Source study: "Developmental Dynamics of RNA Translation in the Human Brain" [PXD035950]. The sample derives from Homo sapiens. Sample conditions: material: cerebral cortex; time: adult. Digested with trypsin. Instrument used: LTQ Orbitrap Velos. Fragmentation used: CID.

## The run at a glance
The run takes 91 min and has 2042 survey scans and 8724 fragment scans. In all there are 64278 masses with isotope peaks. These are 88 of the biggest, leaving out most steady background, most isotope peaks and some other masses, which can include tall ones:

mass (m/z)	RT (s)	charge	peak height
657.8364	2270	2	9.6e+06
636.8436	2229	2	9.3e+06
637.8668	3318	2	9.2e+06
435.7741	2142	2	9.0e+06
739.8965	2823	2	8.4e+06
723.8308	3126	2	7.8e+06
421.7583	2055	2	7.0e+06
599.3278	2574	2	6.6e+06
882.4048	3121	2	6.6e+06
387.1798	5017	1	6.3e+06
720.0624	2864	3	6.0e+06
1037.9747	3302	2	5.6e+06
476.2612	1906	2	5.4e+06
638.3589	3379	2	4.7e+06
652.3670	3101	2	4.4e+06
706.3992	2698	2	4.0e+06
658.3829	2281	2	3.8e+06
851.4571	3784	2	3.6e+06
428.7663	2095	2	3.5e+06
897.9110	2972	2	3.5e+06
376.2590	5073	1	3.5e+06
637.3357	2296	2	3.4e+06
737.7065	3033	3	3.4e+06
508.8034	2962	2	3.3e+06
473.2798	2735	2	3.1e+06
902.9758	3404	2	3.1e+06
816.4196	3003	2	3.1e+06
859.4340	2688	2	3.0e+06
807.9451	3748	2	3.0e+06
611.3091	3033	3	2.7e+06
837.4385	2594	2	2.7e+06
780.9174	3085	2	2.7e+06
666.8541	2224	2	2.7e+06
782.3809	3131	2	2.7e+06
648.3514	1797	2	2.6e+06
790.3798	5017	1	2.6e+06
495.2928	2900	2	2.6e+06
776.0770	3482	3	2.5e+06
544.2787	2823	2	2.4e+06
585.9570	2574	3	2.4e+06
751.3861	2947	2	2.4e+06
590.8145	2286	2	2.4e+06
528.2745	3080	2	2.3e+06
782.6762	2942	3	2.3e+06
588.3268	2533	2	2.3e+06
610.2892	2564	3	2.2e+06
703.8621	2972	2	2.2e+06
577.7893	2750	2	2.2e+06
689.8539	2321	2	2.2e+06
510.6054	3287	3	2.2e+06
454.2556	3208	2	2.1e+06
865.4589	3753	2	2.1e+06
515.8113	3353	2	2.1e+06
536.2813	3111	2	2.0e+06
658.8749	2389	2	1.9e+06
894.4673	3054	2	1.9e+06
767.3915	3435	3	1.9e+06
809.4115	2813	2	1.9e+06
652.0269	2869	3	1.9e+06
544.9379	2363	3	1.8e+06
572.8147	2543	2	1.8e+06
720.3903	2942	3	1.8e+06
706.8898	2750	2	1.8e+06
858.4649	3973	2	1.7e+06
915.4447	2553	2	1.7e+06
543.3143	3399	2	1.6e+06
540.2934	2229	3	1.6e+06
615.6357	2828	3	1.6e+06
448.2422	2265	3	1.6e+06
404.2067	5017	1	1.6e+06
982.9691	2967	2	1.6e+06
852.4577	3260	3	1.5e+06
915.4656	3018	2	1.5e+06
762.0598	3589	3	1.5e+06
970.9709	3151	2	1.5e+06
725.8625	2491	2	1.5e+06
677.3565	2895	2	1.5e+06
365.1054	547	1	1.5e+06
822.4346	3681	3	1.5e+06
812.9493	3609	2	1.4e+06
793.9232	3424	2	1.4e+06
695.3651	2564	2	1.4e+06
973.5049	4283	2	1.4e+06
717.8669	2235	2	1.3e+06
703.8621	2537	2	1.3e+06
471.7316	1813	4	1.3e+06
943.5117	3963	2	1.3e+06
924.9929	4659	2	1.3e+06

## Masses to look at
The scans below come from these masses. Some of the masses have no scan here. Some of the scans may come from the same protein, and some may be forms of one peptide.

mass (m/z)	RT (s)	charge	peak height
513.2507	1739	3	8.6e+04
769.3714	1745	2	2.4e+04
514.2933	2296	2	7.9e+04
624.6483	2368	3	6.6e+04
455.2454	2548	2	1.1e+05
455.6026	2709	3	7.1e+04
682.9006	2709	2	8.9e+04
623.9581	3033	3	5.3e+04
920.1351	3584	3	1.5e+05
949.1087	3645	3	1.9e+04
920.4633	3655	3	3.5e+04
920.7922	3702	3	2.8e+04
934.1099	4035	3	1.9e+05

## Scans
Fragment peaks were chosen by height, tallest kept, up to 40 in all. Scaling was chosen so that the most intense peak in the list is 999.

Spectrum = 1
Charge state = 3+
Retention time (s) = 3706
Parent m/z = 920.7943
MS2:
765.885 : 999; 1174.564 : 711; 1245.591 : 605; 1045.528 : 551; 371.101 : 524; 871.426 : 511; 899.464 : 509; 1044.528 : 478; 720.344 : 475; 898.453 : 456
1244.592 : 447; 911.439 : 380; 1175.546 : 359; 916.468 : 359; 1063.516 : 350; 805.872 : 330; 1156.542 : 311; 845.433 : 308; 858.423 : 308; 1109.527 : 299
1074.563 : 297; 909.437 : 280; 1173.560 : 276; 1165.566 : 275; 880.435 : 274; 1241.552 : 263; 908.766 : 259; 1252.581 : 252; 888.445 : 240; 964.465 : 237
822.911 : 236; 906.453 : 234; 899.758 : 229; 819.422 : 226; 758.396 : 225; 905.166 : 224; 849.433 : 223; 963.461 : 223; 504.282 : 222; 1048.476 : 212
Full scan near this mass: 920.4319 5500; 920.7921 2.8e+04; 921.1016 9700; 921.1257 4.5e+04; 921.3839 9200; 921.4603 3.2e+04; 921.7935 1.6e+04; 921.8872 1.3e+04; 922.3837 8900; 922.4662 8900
Fragment matches:
504.28,y4
720.34,y6 +SE
819.42,y7 +V
916.47,y8 +P
1045.53,y9 +Q[Deamidated]
1245.59,y11 +AE
1252.58,y22^2
1174.56,b10
758.40,b13^2 +DLI
858.42,b15^2 +AE
898.45,y8-H2O
899.46,y8-NH3
1156.54,b10-H2O
849.43,b15-H2O^2
Putative peptide: QKEVN[Deamidated]ENFAIDLIAEQ[Deamidated]PVSEVETR
Match probability: 0.25
Also possible: QKEVNEN[Deamidated]FAIDLIAEQ[Deamidated]PVSEVETR (confidence 0.25); QKEVN[Deamidated]ENFAIDLIAEQPVSEVETR as its M+1 isotope (confidence 0.20); Q[Deamidated]KEVNENFAIDLIAEQ[Deamidated]PVSEVETR (confidence 0.05); other (confidence 0.25)
Protein: NADH dehydrogenase [ubiquinone] iron-sulfur protein 6, mitochondrial (NDUFS6, O75380), if the peptide is right

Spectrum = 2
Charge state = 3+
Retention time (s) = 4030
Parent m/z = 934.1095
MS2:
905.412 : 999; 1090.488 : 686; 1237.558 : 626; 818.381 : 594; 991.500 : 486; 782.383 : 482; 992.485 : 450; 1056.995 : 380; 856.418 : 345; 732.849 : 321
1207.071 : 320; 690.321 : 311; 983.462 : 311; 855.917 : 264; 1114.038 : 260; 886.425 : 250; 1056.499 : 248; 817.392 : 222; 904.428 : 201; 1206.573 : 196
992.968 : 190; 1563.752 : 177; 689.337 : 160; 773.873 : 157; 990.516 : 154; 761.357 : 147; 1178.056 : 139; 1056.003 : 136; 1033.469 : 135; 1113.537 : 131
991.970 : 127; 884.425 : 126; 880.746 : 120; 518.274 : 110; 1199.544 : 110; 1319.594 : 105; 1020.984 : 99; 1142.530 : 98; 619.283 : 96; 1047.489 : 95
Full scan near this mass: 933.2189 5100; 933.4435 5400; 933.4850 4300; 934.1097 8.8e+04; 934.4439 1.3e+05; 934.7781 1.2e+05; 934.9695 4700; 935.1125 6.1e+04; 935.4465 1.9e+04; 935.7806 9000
Fragment matches:
518.27,y4
690.32,y6 +GN[Deamidated]
761.36,y7 +A
818.38,y8 +G
905.41,y9 +S
1033.47,y10 +Q
1090.49,y11 +G
1237.56,y12 +F
619.28,y12^2
983.46,y18^2
1057.00,y19^2 +F
1113.54,y20^2 +I
1178.06,y21^2 +Q[Deamidated]
1206.57,y22^2 +G
991.50,b9
732.85,b13^2
1563.75,b14 +V
782.38,b14^2
855.92,b15^2 +F
884.43,b16^2 +G
991.97,b18^2 +QS
1056.00,b20^2 +GA
1319.59,y13-NH3
817.39,b8-H2O
773.87,b14-NH3^2
1047.49,b20-NH3^2
856.42,b15^2 iso1
1056.50,b20^2 iso1
1114.04,y20^2 iso1
1207.07,y22^2 iso1
Putative peptide: SGPFGQ[Deamidated]IFRPDNFVFGQSGAGN[Deamidated]NWAK
Match probability: 0.85
Also possible: SGPFGQ[Deamidated]IFRPDNFVFGQSGAGNN[Deamidated]WAK (confidence 0.10)
Protein: Tubulin beta-2A chain (TUBB2A, Q13885) (or a close relative)

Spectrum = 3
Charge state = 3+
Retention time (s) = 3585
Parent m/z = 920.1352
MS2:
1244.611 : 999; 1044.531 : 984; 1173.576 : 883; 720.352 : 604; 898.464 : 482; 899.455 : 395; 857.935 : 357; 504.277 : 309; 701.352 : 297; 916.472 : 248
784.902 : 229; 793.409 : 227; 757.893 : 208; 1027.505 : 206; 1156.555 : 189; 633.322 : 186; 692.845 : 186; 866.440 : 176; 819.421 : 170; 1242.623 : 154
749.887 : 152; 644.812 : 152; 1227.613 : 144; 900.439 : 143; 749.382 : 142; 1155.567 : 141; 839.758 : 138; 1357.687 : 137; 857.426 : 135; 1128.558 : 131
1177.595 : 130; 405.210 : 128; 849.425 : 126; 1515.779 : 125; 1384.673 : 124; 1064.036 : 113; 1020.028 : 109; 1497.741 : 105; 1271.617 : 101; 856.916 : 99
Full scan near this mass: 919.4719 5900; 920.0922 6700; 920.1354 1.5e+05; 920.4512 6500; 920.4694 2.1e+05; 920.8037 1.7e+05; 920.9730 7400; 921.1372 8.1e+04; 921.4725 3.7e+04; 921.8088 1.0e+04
Fragment matches:
405.21,y3 +ETR
504.28,y4 +V
633.32,y5 +E
720.35,y6 +S
819.42,y7 +V
916.47,y8 +P
1044.53,y9 +Q
1244.61,y11 +AE
1357.69,y12 +I
644.81,b11^2
701.35,b12^2 +L
757.89,b13^2 +I
793.41,b14^2 +A
857.94,b15^2 +E
1020.03,b18^2 +QPV
1177.60,b21^2 +SEV
898.46,y8-H2O
1027.51,y9-NH3
1128.56,y20-H2O^2
1242.62,y22-H2O^2
1156.56,b10-NH3
1384.67,b12-NH3
692.85,b12-NH3^2
749.38,b13-NH3^2
784.90,b14-NH3^2
849.43,b15-NH3^2
749.89,b13-NH3^2 iso1
Putative peptide: QKEVNENFAIDLIAEQPVSEVETR
Match probability: 0.99
Also possible: -
Protein: NADH dehydrogenase [ubiquinone] iron-sulfur protein 6, mitochondrial (NDUFS6, O75380)

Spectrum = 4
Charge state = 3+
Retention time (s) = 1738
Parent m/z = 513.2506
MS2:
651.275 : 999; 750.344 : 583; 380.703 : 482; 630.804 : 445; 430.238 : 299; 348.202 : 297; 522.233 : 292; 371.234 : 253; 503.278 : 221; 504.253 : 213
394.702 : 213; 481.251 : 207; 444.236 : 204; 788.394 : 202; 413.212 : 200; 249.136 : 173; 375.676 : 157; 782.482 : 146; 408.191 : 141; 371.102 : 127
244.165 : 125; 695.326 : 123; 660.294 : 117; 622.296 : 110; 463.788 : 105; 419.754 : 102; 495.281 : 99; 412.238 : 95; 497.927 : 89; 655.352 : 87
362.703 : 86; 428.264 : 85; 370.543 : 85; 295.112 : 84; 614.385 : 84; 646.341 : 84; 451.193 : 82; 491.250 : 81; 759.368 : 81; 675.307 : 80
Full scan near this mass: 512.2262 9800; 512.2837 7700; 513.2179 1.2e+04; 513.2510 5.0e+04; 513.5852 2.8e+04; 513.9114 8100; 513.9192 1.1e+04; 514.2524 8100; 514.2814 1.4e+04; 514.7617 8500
Fragment matches:
451.19,y3 +M[Oxidation]ER
522.23,y4 +A
651.28,y5 +E
750.34,y6 +V
375.68,y6^2
675.31,b6
788.39,b7 +I
394.70,b7^2
444.24,b8^2 +V
Putative peptide: VKEGM[Oxidation]NIVEAM[Oxidation]ER
Match probability: 0.90
Also possible: -
Protein: Peptidyl-prolyl cis-trans isomerase A (PPIA, P62937)

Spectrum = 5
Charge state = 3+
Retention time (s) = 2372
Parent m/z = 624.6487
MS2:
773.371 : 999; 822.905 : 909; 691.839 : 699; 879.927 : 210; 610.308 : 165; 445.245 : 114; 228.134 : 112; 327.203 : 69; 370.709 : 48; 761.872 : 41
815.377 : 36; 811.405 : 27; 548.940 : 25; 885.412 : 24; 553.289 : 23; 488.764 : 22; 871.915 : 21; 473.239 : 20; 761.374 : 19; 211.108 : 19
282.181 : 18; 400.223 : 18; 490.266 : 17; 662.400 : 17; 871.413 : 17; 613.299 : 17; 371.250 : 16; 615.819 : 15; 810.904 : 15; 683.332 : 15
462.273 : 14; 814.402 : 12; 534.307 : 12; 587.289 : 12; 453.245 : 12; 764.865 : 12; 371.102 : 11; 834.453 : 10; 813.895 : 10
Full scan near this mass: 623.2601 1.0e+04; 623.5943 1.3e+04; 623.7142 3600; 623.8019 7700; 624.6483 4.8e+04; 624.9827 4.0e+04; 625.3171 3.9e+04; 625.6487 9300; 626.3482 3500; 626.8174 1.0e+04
Fragment matches:
534.31,y4
662.40,y5 +K
834.45,y7 +GN[Deamidated]
453.25,y8^2 +A
488.76,y9^2 +A
553.29,y10^2 +E
610.31,y11^2 +N
691.84,y12^2 +Y
773.37,y13^2 +Y
822.91,y14^2 +V
548.94,y14^3
879.93,y15^2 +N
228.13,b2 +IN
327.20,b3 +V
490.27,b4 +Y
683.33,y12-NH3^2
813.90,y14-H2O^2
871.41,y15-NH3^2
211.11,b2-NH3
473.24,b4-NH3
462.27,a4
814.40,y14-H2O^2 iso1
871.92,y15-NH3^2 iso1
Putative peptide: INVYYNEAAGN[Deamidated]KYVPR
Match probability: 0.95
Also possible: -
Protein: Tubulin beta-2A chain (TUBB2A, Q13885)

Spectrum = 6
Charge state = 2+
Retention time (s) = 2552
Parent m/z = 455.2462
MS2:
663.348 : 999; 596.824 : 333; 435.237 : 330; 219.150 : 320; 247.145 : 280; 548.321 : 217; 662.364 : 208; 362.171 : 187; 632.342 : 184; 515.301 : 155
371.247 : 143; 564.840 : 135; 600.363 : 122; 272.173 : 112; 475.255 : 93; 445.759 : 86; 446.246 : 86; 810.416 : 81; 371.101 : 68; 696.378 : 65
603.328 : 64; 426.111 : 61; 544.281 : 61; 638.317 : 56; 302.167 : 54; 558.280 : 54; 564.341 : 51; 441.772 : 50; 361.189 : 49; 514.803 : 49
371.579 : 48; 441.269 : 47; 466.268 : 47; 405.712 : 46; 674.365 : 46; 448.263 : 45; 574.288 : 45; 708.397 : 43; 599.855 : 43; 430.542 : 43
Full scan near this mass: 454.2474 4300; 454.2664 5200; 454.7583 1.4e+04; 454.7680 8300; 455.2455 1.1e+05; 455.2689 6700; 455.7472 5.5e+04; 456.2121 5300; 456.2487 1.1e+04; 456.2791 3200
Fragment matches:
272.17,y2 +PR
435.24,y3 +Y
548.32,y4 +L
663.35,y5 +N[Deamidated]
810.42,y6 +F
405.71,y6^2
247.15,b2 +VF
362.17,b3 +N[Deamidated]
475.26,b4 +L
638.32,b5 +Y
219.15,a2
Putative peptide: VFN[Deamidated]LYPR
Match probability: 0.98
Also possible: -
Protein: Dihydropyrimidinase-related protein 2 (DPYSL2, Q16555)

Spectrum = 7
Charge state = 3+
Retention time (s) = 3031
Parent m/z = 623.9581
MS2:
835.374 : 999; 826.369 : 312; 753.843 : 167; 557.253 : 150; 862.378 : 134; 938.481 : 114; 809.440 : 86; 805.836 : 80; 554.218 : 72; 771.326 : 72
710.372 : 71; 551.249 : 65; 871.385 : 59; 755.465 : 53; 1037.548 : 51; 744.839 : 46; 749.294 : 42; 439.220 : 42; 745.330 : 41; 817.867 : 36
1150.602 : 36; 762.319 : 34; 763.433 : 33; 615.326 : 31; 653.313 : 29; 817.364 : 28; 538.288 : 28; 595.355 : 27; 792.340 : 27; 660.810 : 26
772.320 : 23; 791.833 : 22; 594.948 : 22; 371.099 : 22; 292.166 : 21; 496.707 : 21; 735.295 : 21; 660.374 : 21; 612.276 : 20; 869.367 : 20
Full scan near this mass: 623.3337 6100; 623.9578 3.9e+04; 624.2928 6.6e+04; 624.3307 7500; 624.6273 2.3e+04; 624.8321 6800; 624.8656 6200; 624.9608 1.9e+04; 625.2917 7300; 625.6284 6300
Fragment matches: none
Putative peptide: not identified

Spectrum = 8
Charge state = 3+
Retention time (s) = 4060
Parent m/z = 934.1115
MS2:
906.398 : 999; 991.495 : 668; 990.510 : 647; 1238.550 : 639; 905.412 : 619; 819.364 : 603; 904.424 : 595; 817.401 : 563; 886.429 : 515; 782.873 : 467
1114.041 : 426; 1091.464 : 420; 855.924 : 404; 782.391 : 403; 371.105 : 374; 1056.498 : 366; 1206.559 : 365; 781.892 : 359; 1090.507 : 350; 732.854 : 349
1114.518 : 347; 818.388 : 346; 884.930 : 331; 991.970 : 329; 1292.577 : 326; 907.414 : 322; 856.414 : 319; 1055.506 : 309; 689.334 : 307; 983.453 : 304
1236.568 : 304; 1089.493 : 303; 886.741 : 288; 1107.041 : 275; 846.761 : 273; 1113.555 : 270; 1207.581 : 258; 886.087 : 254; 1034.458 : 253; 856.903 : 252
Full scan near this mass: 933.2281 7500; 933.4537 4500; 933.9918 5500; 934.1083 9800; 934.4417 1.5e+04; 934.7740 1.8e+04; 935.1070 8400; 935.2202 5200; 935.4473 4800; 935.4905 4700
The same precursor as scan 2 and at about the same time. A modification may sit on another residue here, which would move the fragments between the two sites. Shared peaks include that scan's b9, y18^2, y20^2 and y22^2.
Fragment matches:
689.33,y6
817.40,y8 +GA
904.42,y9 +S
1089.49,y11 +GQ
1236.57,y12 +F
856.90,y16^2
905.41,y17^2 +P
983.45,y18^2 +R
1113.56,y20^2 +IF
1206.56,y22^2 +GQ[Deamidated]
886.09,y24^3 +PF
991.50,b9
782.87,b14^2
856.41,b15^2 +F
884.93,b16^2 +G
1056.50,b20^2
886.43,y9-H2O
732.85,y14-H2O^2
Putative peptide: SGPFGQ[Deamidated]IFRPDN[Deamidated]FVFGQSGAGNNWAK
Match probability: 0.50
Also possible: SGPFGQIFRPDNFVFGQSGAGN[Deamidated]N[Deamidated]WAK (confidence 0.10); SGPFGQIFRPDN[Deamidated]FVFGQSGAGNNWAK as its M+1 isotope (confidence 0.10); other (confidence 0.30)
Protein: Tubulin beta-2A chain (TUBB2A, Q13885) (or a close relative), if the peptide is right

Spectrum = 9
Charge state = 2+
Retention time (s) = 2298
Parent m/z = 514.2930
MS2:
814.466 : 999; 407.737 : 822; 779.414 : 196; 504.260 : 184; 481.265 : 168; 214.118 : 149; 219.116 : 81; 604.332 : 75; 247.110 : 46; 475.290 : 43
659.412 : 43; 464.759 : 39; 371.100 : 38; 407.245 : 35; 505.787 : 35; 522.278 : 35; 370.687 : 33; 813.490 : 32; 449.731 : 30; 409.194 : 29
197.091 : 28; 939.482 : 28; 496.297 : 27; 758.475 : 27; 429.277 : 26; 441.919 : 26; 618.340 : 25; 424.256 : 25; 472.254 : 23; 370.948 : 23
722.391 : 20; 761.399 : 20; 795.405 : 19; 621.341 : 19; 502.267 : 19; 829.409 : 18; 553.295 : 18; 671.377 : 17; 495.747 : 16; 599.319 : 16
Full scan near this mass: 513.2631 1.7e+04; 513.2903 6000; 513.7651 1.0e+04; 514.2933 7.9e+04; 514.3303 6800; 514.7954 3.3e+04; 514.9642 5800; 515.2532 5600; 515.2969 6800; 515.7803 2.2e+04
Fragment matches:
475.29,y5
604.33,y6 +Q[Deamidated]
814.47,y8 +PI
407.74,y8^2
464.76,y9^2 +N
214.12,b2 +VN
424.26,b4 +PI
553.30,b5 +Q[Deamidated]
197.09,b2-NH3
Putative peptide: VNPIQ[Deamidated]GLASK
Match probability: 0.70
Also possible: other (confidence 0.30)
Protein: Cytochrome c oxidase subunit 4 isoform 1, mitochondrial (COX4I1, P13073), if the peptide is right

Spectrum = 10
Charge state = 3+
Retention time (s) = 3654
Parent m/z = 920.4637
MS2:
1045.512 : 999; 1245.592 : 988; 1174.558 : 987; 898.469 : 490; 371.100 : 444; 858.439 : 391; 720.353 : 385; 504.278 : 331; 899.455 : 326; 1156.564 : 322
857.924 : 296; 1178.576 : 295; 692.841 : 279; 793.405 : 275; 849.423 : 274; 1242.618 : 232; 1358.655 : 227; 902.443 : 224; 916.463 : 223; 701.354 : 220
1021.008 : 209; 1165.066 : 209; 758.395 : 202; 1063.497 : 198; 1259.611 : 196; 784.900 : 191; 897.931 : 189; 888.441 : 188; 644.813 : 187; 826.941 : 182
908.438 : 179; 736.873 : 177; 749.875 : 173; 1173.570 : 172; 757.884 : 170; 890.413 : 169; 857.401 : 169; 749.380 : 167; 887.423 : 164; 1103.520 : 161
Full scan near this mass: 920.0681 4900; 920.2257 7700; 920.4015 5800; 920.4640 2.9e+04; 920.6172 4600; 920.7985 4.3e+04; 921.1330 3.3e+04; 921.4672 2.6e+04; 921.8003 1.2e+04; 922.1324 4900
Compared with scan 3, the neutral mass is about 0.99 Da heavier. Recurring here: that scan's b11^2, b12^2, b13^2, b14^2, b15^2, y4, y6 and y8. Moved by the same mass: that scan's y9 to 1045.51, y11 to 1245.59, y12 to 1358.66.
Fragment matches:
504.28,y4
720.35,y6 +SE
916.46,y8 +PV
1045.51,y9 +Q[Deamidated]
1174.56,y10 +E
1245.59,y11 +A
1358.66,y12 +I
1173.57,b10
644.81,b11^2 +D
701.35,b12^2 +L
757.88,b13^2 +I
793.41,b14^2 +A
857.92,b15^2 +E
1242.62,b22^2
898.47,y8-H2O
899.46,y8-NH3
1178.58,y21-H2O^2
1156.56,b10-NH3
692.84,b12-NH3^2
749.38,b13-NH3^2
784.90,b14-NH3^2
849.42,b15-NH3^2
Putative peptide: QKEVNENFAIDLIAEQ[Deamidated]PVSEVETR
Match probability: 0.90
Also possible: -
Protein: NADH dehydrogenase [ubiquinone] iron-sulfur protein 6, mitochondrial (NDUFS6, O75380)

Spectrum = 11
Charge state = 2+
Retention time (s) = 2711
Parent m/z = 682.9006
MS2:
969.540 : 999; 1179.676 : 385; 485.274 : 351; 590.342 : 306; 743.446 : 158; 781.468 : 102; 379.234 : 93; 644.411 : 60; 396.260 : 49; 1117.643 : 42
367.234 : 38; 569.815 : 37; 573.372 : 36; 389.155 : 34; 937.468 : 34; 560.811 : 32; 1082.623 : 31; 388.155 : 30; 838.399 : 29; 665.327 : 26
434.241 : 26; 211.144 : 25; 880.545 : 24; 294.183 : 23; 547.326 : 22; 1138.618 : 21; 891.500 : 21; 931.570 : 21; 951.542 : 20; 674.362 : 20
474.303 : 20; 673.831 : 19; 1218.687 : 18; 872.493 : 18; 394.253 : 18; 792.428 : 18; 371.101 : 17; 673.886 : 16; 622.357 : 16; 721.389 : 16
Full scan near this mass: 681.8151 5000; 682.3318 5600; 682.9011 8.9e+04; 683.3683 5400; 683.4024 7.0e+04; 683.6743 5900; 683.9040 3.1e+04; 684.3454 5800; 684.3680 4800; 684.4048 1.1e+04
Fragment matches:
434.24,y3 +WTK
547.33,y4 +L
743.45,y6 +PV
872.49,y7 +E
969.54,y8 +P
485.27,y8^2
1082.62,y9 +L
1179.68,y10 +P
590.34,y10^2
396.26,b4
622.36,b6 +PE
931.57,b9 +PVL
1117.64,b10 +W
1218.69,b11 +T
379.23,b4-NH3
211.14,int PL
Putative peptide: GKPLPEPVLWTK
Match probability: 0.99
Also possible: -
Protein: Cell adhesion molecule 2 (CADM2, Q8N3J6)

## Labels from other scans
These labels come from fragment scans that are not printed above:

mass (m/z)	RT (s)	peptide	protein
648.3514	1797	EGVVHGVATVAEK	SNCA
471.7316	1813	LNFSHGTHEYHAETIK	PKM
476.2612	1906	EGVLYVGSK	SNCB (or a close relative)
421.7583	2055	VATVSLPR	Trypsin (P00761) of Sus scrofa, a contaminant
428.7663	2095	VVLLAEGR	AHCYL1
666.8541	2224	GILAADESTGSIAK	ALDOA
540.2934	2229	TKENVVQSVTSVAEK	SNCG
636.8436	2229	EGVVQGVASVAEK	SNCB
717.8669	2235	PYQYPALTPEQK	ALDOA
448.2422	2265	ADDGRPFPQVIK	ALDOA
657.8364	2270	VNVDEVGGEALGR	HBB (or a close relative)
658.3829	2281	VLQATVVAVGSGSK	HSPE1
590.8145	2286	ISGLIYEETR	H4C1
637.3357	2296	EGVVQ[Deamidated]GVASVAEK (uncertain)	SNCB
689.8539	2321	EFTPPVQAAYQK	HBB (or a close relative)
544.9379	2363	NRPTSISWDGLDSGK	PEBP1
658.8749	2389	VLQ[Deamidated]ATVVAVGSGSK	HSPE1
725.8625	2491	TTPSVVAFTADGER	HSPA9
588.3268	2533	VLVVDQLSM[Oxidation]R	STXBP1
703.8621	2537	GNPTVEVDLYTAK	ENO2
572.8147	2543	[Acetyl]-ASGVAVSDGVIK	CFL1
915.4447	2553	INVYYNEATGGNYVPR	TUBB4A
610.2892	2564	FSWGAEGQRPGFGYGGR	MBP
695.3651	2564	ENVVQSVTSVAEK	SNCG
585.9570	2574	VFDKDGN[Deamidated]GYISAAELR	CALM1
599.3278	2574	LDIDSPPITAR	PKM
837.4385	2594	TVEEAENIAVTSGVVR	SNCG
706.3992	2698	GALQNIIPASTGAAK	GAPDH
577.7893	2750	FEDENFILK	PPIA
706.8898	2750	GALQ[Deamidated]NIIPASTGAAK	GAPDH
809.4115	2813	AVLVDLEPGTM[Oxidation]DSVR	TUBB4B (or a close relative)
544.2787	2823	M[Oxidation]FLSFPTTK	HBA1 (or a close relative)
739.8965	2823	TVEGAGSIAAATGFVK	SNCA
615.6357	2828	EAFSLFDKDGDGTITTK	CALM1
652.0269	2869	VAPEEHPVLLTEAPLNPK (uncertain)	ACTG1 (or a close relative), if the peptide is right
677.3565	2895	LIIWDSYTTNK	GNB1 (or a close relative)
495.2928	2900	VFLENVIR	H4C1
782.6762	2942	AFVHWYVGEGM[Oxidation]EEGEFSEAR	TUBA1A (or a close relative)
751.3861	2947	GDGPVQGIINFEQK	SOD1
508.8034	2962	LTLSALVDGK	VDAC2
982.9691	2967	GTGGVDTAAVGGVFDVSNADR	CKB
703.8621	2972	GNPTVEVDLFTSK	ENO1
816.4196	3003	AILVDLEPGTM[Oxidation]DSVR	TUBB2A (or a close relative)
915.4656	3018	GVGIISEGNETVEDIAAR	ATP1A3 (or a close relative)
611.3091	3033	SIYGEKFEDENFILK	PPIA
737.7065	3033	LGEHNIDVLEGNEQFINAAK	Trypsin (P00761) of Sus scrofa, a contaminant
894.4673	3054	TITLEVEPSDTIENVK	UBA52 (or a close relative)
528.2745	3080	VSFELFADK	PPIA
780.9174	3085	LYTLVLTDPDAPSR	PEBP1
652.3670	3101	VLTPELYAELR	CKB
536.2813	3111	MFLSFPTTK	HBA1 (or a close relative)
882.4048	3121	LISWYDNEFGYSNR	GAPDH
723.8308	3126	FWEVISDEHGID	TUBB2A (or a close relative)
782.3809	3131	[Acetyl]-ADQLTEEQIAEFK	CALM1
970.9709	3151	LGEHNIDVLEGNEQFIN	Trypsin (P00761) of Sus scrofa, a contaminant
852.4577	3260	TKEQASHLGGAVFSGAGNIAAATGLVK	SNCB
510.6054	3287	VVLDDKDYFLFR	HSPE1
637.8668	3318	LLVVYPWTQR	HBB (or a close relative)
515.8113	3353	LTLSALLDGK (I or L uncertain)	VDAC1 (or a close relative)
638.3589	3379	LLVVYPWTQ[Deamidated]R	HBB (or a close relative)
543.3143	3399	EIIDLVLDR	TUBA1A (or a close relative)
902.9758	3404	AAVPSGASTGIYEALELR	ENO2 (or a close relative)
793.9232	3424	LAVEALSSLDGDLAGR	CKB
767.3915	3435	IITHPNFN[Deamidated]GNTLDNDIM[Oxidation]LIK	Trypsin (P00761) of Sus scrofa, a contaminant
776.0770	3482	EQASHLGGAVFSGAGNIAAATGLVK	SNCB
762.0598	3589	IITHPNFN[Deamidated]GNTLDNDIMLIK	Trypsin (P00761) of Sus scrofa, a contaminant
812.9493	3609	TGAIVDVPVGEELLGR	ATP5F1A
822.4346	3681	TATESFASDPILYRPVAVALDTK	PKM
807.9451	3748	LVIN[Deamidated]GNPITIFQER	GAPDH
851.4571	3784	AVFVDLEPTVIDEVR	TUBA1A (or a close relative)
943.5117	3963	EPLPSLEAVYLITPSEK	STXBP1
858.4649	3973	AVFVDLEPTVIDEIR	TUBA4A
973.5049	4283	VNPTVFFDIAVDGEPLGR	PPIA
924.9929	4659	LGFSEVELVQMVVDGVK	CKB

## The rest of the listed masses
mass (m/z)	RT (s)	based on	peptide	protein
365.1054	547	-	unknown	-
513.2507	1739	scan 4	VKEGM[Oxidation]NIVEAM[Oxidation]ER	PPIA
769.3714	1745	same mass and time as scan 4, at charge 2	VKEGM[Oxidation]NIVEAM[Oxidation]ER	PPIA
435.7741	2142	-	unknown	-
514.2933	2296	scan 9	VNPIQ[Deamidated]GLASK (uncertain)	COX4I1, if the peptide is right
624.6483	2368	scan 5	INVYYNEAAGN[Deamidated]KYVPR	TUBB2A
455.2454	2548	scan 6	VFN[Deamidated]LYPR	DPYSL2
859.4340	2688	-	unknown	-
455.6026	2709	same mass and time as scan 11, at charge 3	GKPLPEPVLWTK	CADM2
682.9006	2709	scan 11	GKPLPEPVLWTK	CADM2
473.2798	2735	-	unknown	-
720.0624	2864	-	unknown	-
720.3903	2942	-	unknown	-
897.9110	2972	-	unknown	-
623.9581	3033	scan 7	unknown	-
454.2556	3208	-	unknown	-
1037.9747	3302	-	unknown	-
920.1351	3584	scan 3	QKEVNENFAIDLIAEQPVSEVETR	NDUFS6
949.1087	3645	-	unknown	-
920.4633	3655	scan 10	QKEVNENFAIDLIAEQ[Deamidated]PVSEVETR	NDUFS6
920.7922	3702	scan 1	QKEVN[Deamidated]ENFAIDLIAEQ[Deamidated]PVSEVETR (only a guess)	NDUFS6, if the peptide is right
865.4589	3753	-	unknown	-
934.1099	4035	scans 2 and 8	SGPFGQ[Deamidated]IFRPDNFVFGQSGAGN[Deamidated]NWAK (site uncertain)	TUBB2A (or a close relative)
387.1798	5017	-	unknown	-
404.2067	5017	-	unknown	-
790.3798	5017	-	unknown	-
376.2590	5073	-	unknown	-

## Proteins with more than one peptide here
- Scans 2 and 5: 2 peptides of Tubulin beta-2A chain (TUBB2A, Q13885). These scans cover residues 47-62 and 78-103 of its 445 residues. 1 of the peptides could also come from a close relative. Scan 8 may belong here too.